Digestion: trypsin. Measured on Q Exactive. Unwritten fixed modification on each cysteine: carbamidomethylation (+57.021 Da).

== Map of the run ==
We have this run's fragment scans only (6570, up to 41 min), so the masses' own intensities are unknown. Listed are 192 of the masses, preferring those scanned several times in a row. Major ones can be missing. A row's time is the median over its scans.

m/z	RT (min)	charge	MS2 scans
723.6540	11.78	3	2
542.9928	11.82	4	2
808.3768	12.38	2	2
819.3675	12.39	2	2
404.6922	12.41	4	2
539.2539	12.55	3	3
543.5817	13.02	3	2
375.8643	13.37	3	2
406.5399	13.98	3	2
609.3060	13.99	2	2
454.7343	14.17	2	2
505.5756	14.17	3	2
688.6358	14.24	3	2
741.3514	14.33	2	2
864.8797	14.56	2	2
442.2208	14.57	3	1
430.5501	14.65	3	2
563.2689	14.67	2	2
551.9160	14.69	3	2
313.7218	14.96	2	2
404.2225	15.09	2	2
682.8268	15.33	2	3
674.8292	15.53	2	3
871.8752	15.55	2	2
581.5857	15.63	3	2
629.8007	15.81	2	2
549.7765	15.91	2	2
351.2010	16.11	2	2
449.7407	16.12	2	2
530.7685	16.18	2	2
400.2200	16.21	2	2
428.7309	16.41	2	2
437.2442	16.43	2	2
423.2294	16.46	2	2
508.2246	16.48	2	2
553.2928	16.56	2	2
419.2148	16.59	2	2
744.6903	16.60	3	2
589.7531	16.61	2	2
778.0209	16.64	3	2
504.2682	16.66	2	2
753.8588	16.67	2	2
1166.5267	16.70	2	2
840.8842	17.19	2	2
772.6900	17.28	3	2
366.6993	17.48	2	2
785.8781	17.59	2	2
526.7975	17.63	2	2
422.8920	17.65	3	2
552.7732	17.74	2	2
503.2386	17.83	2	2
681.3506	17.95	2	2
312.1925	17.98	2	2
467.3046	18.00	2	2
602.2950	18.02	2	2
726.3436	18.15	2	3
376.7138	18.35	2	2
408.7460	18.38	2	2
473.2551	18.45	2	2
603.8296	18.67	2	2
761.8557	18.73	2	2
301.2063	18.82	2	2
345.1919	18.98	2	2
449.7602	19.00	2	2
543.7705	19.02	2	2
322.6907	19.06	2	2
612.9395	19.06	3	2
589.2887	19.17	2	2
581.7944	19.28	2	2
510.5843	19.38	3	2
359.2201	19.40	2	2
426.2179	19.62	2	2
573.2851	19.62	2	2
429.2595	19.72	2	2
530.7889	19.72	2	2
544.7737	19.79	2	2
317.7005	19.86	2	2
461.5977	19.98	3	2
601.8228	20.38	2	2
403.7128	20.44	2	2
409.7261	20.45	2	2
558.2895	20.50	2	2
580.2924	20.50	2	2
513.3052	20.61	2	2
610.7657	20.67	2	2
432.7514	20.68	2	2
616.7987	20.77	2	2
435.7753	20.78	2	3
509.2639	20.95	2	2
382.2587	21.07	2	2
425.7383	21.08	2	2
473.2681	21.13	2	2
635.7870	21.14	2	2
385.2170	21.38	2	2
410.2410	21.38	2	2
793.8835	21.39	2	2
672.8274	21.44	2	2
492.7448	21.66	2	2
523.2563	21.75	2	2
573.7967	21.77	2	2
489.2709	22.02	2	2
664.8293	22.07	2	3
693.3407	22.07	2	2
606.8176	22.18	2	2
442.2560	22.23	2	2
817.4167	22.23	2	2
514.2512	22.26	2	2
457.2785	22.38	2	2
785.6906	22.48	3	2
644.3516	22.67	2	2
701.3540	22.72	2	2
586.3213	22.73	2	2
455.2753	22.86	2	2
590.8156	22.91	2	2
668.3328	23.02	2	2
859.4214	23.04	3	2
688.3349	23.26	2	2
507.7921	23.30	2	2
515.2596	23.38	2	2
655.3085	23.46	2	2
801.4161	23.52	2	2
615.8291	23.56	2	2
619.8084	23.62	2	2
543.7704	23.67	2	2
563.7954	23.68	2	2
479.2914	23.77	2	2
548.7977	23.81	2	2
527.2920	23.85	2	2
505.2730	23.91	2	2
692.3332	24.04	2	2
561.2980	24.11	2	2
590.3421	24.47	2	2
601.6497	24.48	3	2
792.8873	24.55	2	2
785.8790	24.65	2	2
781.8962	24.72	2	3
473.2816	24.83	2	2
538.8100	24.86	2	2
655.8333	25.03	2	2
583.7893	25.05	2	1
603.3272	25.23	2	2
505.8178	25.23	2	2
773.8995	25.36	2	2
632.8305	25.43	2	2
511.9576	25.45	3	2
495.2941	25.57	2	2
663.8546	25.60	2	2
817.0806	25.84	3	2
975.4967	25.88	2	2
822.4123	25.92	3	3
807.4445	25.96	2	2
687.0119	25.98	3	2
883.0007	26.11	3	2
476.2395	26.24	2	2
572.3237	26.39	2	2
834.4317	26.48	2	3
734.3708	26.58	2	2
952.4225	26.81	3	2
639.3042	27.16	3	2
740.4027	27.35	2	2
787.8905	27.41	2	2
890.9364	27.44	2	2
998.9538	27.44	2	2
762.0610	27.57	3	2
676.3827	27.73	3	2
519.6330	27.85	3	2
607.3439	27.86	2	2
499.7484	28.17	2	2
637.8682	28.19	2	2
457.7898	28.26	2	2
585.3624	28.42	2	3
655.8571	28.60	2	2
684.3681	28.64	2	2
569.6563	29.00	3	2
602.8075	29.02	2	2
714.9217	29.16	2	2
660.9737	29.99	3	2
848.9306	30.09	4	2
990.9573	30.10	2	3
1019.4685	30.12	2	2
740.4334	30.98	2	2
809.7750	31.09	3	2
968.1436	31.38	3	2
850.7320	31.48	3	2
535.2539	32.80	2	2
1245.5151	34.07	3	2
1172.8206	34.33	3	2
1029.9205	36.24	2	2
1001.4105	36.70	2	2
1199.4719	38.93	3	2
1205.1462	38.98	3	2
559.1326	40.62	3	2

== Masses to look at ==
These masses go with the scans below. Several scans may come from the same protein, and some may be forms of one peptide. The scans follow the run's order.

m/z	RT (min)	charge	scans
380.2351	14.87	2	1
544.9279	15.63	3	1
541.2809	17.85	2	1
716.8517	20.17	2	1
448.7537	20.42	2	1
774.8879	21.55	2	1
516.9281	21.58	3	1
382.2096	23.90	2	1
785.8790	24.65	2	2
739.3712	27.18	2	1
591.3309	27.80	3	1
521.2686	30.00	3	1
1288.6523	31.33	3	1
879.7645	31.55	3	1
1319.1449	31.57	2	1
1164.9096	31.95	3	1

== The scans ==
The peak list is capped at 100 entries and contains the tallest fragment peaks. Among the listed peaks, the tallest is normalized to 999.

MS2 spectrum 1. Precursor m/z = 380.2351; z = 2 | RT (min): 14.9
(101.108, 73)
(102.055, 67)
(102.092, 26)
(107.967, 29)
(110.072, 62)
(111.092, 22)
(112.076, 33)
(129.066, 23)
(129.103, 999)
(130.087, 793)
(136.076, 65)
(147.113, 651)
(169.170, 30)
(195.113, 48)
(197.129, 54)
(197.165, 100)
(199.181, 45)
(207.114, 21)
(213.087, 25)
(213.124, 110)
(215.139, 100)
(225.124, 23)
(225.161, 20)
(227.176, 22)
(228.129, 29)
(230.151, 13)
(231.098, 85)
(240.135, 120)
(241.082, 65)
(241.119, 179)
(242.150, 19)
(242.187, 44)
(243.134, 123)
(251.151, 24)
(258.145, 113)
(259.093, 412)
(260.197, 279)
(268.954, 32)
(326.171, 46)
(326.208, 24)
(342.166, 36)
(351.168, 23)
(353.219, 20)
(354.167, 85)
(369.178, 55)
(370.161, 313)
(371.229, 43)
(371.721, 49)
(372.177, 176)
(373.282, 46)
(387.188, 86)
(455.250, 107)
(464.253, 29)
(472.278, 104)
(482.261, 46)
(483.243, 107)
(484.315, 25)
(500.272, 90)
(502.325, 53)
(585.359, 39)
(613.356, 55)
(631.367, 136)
ID: GSIEILK
Match confidence: 0.35
Lower-ranked matches: SGLELLK (prob. 0.25); none of these (prob. 0.40)
Peak assignments, assuming the first: K immonium 101.108, E immonium 102.055, y1-H2O 129.103, y1-NH3 130.087, y1 147.113, a3 230.151, b3-H2O 240.135, y2-H2O 242.187, b3 258.145, y2 260.197, b4-H2O 369.178, precursor-H2O(2+) 371.229, precursor-NH3(2+) 371.721, y3 373.282, b4 387.188, a5 472.278, b5-H2O 482.261, y4-H2O 484.315, b5 500.272, y4 502.325, a6 585.359, b6 613.356

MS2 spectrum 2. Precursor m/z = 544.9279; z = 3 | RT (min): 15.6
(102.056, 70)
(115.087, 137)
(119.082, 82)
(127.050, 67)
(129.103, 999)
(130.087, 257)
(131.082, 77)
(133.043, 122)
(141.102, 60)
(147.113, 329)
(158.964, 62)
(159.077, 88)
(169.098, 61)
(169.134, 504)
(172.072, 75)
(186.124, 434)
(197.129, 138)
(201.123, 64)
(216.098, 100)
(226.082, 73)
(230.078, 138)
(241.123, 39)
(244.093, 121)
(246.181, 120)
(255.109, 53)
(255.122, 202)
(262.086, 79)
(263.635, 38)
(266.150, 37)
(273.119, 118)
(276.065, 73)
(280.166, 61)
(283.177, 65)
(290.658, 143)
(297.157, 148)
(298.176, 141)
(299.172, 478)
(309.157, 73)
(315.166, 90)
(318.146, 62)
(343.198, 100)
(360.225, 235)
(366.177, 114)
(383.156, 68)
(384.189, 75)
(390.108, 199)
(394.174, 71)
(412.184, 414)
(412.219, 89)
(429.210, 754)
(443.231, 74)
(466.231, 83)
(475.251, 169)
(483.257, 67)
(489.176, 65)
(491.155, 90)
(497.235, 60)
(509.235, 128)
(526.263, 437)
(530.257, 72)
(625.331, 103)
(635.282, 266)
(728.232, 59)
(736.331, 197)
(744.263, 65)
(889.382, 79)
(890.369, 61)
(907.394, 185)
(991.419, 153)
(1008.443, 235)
ID: GKENPVTGNTCDNVK
Match confidence: 0.99
Peak assignments: E immonium 102.056, y1-H2O 129.103, y1-NH3 130.087, int TG-CO 131.082, C(cam) immonium 133.043, y1 147.113, int TG 159.077, b2-NH3 169.098, int PV-CO 169.134, int GN 172.072, b2 186.124, int PV 197.129, int VT 201.123, int NT 216.098, int EN-H2O 226.082, int DN 230.078, int EN 244.093, y2 246.181, int TGN-H2O 255.109, b5-NH3(2+) 255.122, int TC 262.086, b5(2+) 263.635, int TGN 273.119, int CD 276.065, int PVT-H2O 280.166, b3-H2O 297.157, int PVT 298.176, b3 315.166, y5(2+) 318.146, y3-NH3 343.198, y3 360.225, int CDN 390.108, b4-NH3 412.184, int NPVT 412.219, b4 429.210, y4 475.251, int CDNV 489.176, int NTCD 491.155, b5-NH3 509.235, b5 526.263, b6 625.331, y5 635.282, y6 736.331, y8-H2O 889.382, y8-NH3 890.369, y8 907.394, y9-NH3 991.419, y9 1008.443

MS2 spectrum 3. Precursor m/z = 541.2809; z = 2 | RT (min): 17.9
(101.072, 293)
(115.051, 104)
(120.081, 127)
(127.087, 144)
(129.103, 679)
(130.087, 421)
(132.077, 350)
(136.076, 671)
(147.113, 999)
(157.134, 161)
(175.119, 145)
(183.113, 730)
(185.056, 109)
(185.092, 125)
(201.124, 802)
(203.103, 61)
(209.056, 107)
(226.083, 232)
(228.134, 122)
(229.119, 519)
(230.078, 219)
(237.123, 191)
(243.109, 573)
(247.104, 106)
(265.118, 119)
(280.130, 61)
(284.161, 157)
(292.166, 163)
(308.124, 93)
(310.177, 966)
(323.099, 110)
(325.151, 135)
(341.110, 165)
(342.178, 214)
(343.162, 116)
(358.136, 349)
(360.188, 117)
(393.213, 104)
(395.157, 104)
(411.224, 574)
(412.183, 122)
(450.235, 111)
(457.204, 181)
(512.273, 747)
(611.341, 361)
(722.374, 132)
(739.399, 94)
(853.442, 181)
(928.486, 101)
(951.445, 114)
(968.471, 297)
ID: LDNQVTTYK
Match confidence: 0.99
Peak assignments: Q immonium 101.072, y1-H2O 129.103, y1-NH3 130.087, Y immonium 136.076, y1 147.113, int TT-H2O 185.092, a2 201.124, int TT 203.103, int QV 228.134, b2 229.119, int DN 230.078, int TY-CO 237.123, int NQ 243.109, int TY 265.118, y2-H2O 292.166, y2 310.177, b3-H2O 325.151, int NQV 342.178, b3 343.162, int DNQ 358.136, y3-H2O 393.213, y3 411.224, int DNQV 457.204, y4 512.273, y5 611.341, y6-NH3 722.374, y6 739.399, y7 853.442, y8-NH3 951.445, y8 968.471

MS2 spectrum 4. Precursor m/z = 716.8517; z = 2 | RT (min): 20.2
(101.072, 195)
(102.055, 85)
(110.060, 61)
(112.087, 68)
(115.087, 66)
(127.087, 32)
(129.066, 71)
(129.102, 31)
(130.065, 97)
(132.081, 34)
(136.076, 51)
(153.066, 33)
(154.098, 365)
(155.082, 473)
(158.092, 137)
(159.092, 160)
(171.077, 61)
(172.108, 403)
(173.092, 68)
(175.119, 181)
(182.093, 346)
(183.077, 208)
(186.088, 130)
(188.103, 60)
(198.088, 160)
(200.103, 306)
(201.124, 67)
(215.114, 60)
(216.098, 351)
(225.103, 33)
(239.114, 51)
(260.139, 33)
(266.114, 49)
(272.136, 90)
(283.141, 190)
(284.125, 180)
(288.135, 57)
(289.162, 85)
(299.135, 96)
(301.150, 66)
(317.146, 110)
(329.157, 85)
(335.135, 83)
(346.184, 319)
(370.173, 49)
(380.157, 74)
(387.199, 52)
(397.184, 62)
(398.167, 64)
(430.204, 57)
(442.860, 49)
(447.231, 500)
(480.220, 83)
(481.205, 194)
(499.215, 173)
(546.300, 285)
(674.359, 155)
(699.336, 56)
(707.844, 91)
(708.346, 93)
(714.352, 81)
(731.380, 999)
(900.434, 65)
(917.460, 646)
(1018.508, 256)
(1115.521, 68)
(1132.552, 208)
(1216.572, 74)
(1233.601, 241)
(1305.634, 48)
ID: QATNTWGQVTGGGR
Match confidence: 0.99
Peak assignments: a1 101.072, R-NH3 immonium 112.087, int AT-H2O 155.082, y1-NH3 158.092, W immonium 159.092, a2 172.108, int AT 173.092, y1 175.119, b2-H2O 182.093, b2-NH3 183.077, int GQ 186.088, int TN-CO 188.103, int TN-H2O 198.088, b2 200.103, int VT 201.124, y2-NH3 215.114, int TN 216.098, int TW-CO 260.139, y3-NH3 272.136, b3-H2O 283.141, b3-NH3 284.125, int TW 288.135, y3 289.162, int TNT-H2O 299.135, b3 301.150, int TNT 317.146, y4-NH3 329.157, y4 346.184, b4-H2O 397.184, b4-NH3 398.167, y5-NH3 430.204, y5 447.231, b5-NH3 499.215, y6 546.300, y7 674.359, precursor-H2O(2+) 707.844, precursor-H2O(2+) isotope 708.346, y8-NH3 714.352, y8 731.380, y9-NH3 900.434, y9 917.460, y10 1018.508, y11-NH3 1115.521, y11 1132.552, y12-NH3 1216.572, y12 1233.601

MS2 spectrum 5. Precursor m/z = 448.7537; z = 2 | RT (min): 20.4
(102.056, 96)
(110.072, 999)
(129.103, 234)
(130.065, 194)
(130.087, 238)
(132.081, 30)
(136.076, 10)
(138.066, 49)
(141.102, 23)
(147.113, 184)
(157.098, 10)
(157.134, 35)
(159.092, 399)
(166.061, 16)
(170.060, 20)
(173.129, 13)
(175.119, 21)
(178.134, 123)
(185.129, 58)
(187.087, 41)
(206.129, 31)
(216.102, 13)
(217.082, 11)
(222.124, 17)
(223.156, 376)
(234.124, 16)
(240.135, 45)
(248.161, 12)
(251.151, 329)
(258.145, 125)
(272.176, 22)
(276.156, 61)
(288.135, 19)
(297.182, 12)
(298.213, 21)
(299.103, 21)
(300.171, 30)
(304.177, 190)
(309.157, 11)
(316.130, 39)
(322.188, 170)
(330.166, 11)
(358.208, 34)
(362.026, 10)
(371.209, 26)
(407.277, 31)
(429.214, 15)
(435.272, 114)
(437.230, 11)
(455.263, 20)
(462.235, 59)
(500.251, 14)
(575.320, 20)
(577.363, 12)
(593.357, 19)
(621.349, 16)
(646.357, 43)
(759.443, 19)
ID: HLALWEK
Match confidence: 0.99
Peak assignments: E immonium 102.056, H immonium 110.072, y1-H2O 129.103, y1-NH3 130.087, y1 147.113, int LA-CO 157.134, W immonium 159.092, int LA 185.129, a2 223.156, b2 251.151, y2-H2O 258.145, int LW-CO 272.176, y2 276.156, int WE-CO 288.135, int LAL 298.213, int LW 300.171, b3-H2O 304.177, int WE 316.130, b3 322.188, int ALW 371.209, a4 407.277, int LWE 429.214, b4 435.272, y3 462.235, int ALWE 500.251, y4 575.320, a5 593.357, b5 621.349, y5 646.357, y6 759.443

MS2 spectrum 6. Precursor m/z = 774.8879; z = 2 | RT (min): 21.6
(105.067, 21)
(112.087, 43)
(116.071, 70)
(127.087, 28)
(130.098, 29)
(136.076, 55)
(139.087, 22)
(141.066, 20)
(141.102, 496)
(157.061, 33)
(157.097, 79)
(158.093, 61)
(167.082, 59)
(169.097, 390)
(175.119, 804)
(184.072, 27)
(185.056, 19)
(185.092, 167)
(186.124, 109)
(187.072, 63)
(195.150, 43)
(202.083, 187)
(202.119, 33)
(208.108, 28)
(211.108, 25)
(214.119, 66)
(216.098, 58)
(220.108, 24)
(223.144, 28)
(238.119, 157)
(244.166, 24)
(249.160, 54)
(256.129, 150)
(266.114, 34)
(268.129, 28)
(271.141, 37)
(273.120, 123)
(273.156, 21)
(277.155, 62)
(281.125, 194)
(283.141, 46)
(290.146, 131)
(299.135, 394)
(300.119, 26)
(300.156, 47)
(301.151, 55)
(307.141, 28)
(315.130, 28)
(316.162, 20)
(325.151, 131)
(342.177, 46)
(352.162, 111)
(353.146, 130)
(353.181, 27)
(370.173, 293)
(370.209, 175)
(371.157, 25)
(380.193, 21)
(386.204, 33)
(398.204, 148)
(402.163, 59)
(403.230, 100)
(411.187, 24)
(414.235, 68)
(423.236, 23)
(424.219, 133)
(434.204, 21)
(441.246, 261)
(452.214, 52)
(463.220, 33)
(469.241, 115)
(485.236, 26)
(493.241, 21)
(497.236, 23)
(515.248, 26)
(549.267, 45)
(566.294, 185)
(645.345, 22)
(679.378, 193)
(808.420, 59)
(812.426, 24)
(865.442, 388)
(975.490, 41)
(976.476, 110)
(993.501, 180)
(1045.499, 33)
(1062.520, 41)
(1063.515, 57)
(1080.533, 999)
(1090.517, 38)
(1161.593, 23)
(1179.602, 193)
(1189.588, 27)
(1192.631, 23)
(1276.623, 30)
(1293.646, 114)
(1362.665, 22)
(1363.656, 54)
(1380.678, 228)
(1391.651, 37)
ID: APSNVSQGEIYIDR
Match confidence: 0.99
Peak assignments: R-NH3 immonium 112.087, Y immonium 136.076, a2 141.102, int PS-CO 157.097, y1-NH3 158.093, int PS-H2O 167.082, b2 169.097, y1 175.119, int SN-H2O 184.072, int PS 185.092, int NV-CO 186.124, int GE 187.072, int SN 202.083, int NV 214.119, int SQ 216.098, b3-H2O 238.119, int IY-CO 249.160, b3 256.129, y2-NH3 273.120, int IY 277.155, int PSN-H2O 281.125, int SNV-H2O 283.141, y2 290.146, int PSN 299.135, int GEI 300.156, int SNV 301.151, int QGE 315.130, a4 342.177, b4-H2O 352.162, b4-NH3 353.146, b4 370.173, y3-NH3 386.204, int PSNV 398.204, int SQGE 402.163, y3 403.230, y7-H2O(2+) 424.219, a5 441.246, b5-NH3 452.214, int GEIY 463.220, b5 469.241, int PSNVS 485.236, y4-NH3 549.267, y4 566.294, y5 679.378, y6 808.420, y7 865.442, y8-H2O 975.490, y8-NH3 976.476, y8 993.501, y9-H2O 1062.520, y9-NH3 1063.515, y9 1080.533, y10-H2O 1161.593, y10 1179.602, y11-NH3 1276.623, y11 1293.646, y12-H2O 1362.665, y12-NH3 1363.656, y12 1380.678

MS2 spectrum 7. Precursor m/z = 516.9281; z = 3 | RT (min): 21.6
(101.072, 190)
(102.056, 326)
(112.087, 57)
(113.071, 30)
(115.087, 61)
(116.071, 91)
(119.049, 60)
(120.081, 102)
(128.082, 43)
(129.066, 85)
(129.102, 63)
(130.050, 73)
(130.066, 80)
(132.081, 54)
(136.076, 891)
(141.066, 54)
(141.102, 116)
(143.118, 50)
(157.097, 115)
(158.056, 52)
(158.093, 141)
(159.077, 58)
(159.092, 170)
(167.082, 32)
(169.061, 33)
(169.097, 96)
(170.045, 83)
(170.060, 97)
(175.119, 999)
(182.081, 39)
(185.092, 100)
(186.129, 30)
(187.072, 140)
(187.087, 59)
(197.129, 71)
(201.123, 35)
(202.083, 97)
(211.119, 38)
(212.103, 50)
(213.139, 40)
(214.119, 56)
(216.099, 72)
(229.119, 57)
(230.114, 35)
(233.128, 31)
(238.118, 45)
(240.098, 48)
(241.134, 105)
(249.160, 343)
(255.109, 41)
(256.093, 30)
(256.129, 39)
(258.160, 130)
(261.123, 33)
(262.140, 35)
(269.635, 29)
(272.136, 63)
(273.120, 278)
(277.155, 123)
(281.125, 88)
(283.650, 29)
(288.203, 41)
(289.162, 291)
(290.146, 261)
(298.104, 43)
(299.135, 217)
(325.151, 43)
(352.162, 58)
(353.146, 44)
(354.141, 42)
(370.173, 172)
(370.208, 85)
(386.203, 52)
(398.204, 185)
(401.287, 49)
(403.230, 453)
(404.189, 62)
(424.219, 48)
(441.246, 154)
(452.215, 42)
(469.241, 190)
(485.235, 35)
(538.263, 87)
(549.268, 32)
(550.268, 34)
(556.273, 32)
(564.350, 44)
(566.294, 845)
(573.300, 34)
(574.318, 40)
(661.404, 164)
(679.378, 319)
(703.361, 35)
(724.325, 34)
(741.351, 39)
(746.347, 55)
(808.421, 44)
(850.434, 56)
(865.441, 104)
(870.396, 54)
Same neutral mass as scan 6, at another charge and at about the same time. Shared peaks include that scan's b5, y1, y2, y3, y4, y5, y6 and y7.
ID: APSNVSQGEIYIDR
Match confidence: 0.99
Peak assignments: Q immonium 101.072, E immonium 102.056, R-NH3 immonium 112.087, Y immonium 136.076, a2 141.102, int PS-CO 157.097, y1-NH3 158.093, int GE-CO 159.077, int PS-H2O 167.082, int GE-H2O 169.061, b2 169.097, y1 175.119, int PS 185.092, int GE 187.072, int ID-CO 201.123, int SN 202.083, int NV 214.119, int SQ 216.099, int ID 229.119, b3-H2O 238.118, int IY-CO 249.160, b3 256.129, y2-H2O 272.136, y2-NH3 273.120, int IY 277.155, int PSN-H2O 281.125, y4(2+) 283.650, y2 290.146, int PSN 299.135, b4-H2O 352.162, b4-NH3 353.146, b4 370.173, y3-NH3 386.203, int PSNV 398.204, y3 403.230, y7-H2O(2+) 424.219, a5 441.246, b5-NH3 452.215, b5 469.241, int PSNVS 485.235, b6-H2O 538.263, y4-NH3 549.268, b6 556.273, y4 566.294, y5 679.378, b8-NH3 724.325, b8 741.351, y6 808.421, y7 865.441, b9 870.396

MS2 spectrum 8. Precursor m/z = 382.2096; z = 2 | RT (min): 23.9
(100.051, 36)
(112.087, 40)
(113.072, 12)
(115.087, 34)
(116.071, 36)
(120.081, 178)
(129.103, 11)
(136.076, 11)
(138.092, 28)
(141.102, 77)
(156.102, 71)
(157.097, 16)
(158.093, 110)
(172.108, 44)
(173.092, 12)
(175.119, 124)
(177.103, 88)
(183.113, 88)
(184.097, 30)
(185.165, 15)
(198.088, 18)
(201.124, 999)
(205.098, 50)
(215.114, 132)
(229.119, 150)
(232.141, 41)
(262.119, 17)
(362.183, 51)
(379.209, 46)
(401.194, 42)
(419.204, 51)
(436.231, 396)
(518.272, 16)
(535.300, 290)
ID: DLVGFGR
Match confidence: 0.98
Peak assignments: R-NH3 immonium 112.087, F immonium 120.081, int VG-CO 129.103, int VG 157.097, y1-NH3 158.093, y1 175.119, int GF-CO 177.103, a2 201.124, int GF 205.098, y2-NH3 215.114, b2 229.119, y2 232.141, int GFG 262.119, y3-NH3 362.183, y3 379.209, y4-NH3 419.204, y4 436.231, y5-NH3 518.272, y5 535.300

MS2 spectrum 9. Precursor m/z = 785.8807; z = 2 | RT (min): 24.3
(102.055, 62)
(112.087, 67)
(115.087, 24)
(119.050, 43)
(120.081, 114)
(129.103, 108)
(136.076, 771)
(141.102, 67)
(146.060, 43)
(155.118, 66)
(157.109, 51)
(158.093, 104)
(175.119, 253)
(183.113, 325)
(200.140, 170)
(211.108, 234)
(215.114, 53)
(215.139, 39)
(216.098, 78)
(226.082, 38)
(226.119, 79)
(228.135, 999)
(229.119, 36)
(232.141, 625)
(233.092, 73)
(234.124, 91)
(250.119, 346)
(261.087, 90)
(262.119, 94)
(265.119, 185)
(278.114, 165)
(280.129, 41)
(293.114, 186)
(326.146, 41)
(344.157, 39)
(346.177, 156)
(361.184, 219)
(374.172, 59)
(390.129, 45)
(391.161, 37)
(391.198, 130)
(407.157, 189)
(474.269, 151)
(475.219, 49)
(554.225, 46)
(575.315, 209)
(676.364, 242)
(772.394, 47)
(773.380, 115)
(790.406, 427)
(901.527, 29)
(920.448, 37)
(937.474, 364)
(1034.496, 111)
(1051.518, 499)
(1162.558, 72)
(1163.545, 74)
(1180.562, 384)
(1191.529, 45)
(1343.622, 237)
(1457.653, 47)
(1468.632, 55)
ID: INYENFNTTLEGR
Match confidence: 0.99
Peak assignments: E immonium 102.055, R-NH3 immonium 112.087, F immonium 120.081, Y immonium 136.076, y1-H2O 157.109, y1-NH3 158.093, y1 175.119, a2 200.140, b2-NH3 211.108, y2-NH3 215.114, int TL 215.139, int NT 216.098, b2 228.135, y2 232.141, int NF-CO 234.124, int NY-CO 250.119, int NF 262.119, int YE-CO 265.119, int NY 278.114, int YE 293.114, y3-NH3 344.157, y3 361.184, b3-NH3 374.172, int ENF 391.161, b3 391.198, int NYE 407.157, y4 474.269, int YENF 554.225, y5 575.315, y6 676.364, y7-H2O 772.394, y7-NH3 773.380, y7 790.406, y8-NH3 920.448, y8 937.474, y9-NH3 1034.496, y9 1051.518, y10-H2O 1162.558, y10-NH3 1163.545, y10 1180.562, y11 1343.622

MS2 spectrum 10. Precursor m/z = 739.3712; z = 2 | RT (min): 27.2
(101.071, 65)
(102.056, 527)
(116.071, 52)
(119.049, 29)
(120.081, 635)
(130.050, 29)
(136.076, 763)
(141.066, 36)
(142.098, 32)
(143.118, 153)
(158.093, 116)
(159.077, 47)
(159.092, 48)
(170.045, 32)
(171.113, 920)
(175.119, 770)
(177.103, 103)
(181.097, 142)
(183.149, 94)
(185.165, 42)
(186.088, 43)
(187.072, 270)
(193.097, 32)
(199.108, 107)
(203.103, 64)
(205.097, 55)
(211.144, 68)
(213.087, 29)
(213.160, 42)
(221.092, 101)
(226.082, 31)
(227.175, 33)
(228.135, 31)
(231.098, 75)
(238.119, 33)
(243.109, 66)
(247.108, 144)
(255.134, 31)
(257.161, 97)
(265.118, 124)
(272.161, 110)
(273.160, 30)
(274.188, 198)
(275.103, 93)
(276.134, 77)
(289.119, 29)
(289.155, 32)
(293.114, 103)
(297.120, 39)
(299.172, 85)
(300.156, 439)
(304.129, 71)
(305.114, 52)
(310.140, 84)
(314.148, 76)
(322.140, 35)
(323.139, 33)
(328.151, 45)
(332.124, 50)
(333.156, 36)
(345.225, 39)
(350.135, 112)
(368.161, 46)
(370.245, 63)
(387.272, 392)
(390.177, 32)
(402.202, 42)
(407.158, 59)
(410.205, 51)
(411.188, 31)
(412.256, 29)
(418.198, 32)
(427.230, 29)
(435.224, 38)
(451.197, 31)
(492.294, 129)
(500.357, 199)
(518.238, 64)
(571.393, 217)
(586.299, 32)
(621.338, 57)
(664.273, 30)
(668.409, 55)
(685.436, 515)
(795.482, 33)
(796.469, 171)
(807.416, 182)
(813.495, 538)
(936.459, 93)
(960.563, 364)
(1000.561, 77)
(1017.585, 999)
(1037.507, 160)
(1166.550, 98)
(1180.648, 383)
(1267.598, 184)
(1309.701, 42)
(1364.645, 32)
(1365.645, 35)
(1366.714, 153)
ID: LPTETEWEFAVR
Match confidence: 0.99
Peak assignments: E immonium 102.056, F immonium 120.081, y1-NH3 158.093, W immonium 159.092, y1 175.119, a2 183.149, b2 211.144, y2-NH3 257.161, y2 274.188, int PTE-H2O 310.140, int PTE 328.151, y3 345.225, y4 492.294, y5 621.338, y6 807.416, y7 936.459, y8 1037.507, y9 1166.550, y10 1267.598, y11 1364.645, y11 isotope 1365.645

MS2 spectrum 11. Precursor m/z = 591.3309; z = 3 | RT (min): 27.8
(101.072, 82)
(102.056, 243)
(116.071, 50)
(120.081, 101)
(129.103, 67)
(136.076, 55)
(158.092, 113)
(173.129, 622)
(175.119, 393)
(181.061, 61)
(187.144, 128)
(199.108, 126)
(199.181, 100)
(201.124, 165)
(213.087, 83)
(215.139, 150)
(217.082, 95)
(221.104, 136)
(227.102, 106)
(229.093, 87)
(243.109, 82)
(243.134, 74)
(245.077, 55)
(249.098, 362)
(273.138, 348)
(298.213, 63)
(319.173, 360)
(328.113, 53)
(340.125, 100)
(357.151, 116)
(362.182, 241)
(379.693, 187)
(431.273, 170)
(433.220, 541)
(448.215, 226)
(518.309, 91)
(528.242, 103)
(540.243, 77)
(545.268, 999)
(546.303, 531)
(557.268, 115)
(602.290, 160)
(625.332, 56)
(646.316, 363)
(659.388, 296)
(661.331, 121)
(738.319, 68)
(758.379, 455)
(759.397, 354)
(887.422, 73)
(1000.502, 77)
ID: (-17.03)-QHLALLLLEPDDQKR
Match confidence: 0.99
Peak assignments: Q immonium 101.072, E immonium 102.056, y1-NH3 158.092, y1 175.119, a2 221.104, b2 249.098, int LAL 298.213, int PDD 328.113, b3 362.182, y6(2+) 379.693, y3 431.273, b4 433.220, a5 518.309, b5 546.303, b6 659.388, y5 661.331, y6 758.379, y7 887.422, y8 1000.502
Likely co-fragmented peptide: SLNNQIETLLTPEGSR, charge 3, m/z 591.31; its peaks: b2 201.124, y3 319.173, y4 448.215, y5 545.268, b5 557.268, y6 646.316, y7 759.397

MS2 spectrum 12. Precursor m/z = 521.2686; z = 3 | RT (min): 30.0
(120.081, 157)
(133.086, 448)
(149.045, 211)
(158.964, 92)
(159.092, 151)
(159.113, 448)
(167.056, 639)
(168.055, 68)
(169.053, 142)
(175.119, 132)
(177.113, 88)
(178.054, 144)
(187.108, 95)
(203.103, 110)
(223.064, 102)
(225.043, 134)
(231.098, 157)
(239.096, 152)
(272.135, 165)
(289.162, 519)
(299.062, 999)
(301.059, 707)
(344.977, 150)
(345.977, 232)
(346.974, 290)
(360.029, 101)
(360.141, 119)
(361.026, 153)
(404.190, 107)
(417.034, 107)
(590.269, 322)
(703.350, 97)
ID: SVTEEISIIWDNR
Match confidence: 0.50
Lower-ranked matches: SVTEEISLIWDNR (prob. 0.50)
Peak assignments, assuming the first: W immonium 159.092, a2 159.113, y1 175.119, b2 187.108, y2-NH3 272.135, y2 289.162, int TEE 360.141, y3 404.190, y4 590.269, y5 703.350

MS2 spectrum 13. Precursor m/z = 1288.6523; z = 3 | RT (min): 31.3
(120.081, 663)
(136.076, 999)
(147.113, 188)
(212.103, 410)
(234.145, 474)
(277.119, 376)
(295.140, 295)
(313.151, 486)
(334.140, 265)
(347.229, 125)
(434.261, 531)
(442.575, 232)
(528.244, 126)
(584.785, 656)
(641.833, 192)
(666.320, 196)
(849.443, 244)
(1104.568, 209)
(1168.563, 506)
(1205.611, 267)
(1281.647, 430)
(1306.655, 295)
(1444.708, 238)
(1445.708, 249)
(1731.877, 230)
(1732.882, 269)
ID: LPTLSHEAFGDIYLFEGELPNTLTTSNNNQLSLSK
Match confidence: 0.90
Peak assignments: F immonium 120.081, Y immonium 136.076, y1 147.113, int PN 212.103, y2 234.145, int FE 277.119, int PNT-H2O 295.140, int PNT 313.151, int FEG 334.140, y3 347.229, y4 434.261, b11(2+) 584.785, b8 849.443, y10 1104.568, b11 1168.563, y11 1205.611, b12 1281.647, y12 1306.655, b13 1444.708, b13 isotope 1445.708, y16 1731.877, y16 isotope 1732.882

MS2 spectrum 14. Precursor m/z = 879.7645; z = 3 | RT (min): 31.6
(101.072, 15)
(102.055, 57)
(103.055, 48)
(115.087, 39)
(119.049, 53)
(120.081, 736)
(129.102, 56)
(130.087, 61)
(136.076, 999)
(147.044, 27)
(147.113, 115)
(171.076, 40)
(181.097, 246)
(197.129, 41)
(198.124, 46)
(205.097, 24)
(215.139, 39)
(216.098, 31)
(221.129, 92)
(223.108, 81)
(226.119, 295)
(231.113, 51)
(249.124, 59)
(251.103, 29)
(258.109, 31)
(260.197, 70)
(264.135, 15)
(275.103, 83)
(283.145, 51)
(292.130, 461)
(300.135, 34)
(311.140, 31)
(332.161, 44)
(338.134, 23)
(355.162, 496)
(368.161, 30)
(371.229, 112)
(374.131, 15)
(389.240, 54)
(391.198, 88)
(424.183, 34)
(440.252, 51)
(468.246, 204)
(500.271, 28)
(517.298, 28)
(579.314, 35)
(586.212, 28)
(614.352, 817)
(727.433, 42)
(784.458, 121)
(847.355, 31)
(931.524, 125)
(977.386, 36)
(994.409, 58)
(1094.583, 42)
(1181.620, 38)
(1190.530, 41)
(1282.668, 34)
ID: YQVSGDNTELTFTSYFGIPQEIK
Match confidence: 0.99
Peak assignments: Q immonium 101.072, E immonium 102.055, F immonium 120.081, y1-H2O 129.102, y1-NH3 130.087, Y immonium 136.076, y1 147.113, int LT-H2O 197.129, int PQ-CO 198.124, int FG 205.097, int LT 215.139, int NT 216.098, int TF-CO 221.129, int SY-CO 223.108, int PQ 226.119, int TF-H2O 231.113, int TF 249.124, int SY 251.103, int QE 258.109, y2 260.197, a2 264.135, b2-NH3 275.103, int YF-CO 283.145, b2 292.130, int YF 311.140, int PQE 355.162, int YFG 368.161, y3-H2O 371.229, int SGDN 374.131, y3 389.240, b3 391.198, int IPQE 468.246, y4-NH3 500.271, y4 517.298, y5 614.352, y6 727.433, y7 784.458, b8-H2O 847.355, y8 931.524, b9-NH3 977.386, b9 994.409, y9 1094.583, y10 1181.620, b11-H2O 1190.530, y11 1282.668

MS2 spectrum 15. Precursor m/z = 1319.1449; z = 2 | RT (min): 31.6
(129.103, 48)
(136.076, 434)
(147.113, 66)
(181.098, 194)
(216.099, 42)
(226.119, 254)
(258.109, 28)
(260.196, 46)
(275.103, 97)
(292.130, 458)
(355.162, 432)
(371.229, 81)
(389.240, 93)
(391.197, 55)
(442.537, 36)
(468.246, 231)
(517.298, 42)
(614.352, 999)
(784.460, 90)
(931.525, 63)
The same neutral mass as scan 14, at another charge and at about the same time. The peaks in common include that scan's b3, y1, y2, y3, y4, y5, y7 and y8.
ID: YQVSGDNTELTFTSYFGIPQEIK
Match confidence: 0.90
Peak assignments: y1-H2O 129.103, Y immonium 136.076, y1 147.113, int NT 216.099, int PQ 226.119, int QE 258.109, y2 260.196, b2-NH3 275.103, b2 292.130, int PQE 355.162, y3-H2O 371.229, y3 389.240, b3 391.197, int IPQE 468.246, y4 517.298, y5 614.352, y7 784.460, y8 931.525

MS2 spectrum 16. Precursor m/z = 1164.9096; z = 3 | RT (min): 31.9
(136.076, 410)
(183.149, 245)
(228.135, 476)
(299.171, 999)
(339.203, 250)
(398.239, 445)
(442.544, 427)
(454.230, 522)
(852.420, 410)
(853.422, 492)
ID: QVAVPLSQPLQDYSVTLGQEGDEWGYLEQSR
Match confidence: 0.60
Lower-ranked matches: none of these (prob. 0.40)
Peak assignments: Y immonium 136.076, b2 228.135, b3 299.171, int QPL 339.203, b4 398.239, int PLQD 454.230, y7 852.420

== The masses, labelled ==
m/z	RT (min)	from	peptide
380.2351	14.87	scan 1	GSIEILK (only a guess)
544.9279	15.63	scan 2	GKENPVTGNTCDNVK
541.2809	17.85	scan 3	LDNQVTTYK
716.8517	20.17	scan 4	QATNTWGQVTGGGR
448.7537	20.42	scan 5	HLALWEK
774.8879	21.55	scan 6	APSNVSQGEIYIDR
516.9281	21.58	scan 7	APSNVSQGEIYIDR
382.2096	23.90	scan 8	DLVGFGR
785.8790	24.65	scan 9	INYENFNTTLEGR
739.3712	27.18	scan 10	LPTETEWEFAVR
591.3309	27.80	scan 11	(-17.03)-QHLALLLLEPDDQKR
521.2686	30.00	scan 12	SVTEEISIIWDNR (I or L uncertain)
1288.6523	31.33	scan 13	LPTLSHEAFGDIYLFEGELPNTLTTSNNNQLSLSK
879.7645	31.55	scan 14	YQVSGDNTELTFTSYFGIPQEIK
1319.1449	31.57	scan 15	YQVSGDNTELTFTSYFGIPQEIK
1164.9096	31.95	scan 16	QVAVPLSQPLQDYSVTLGQEGDEWGYLEQSR (uncertain)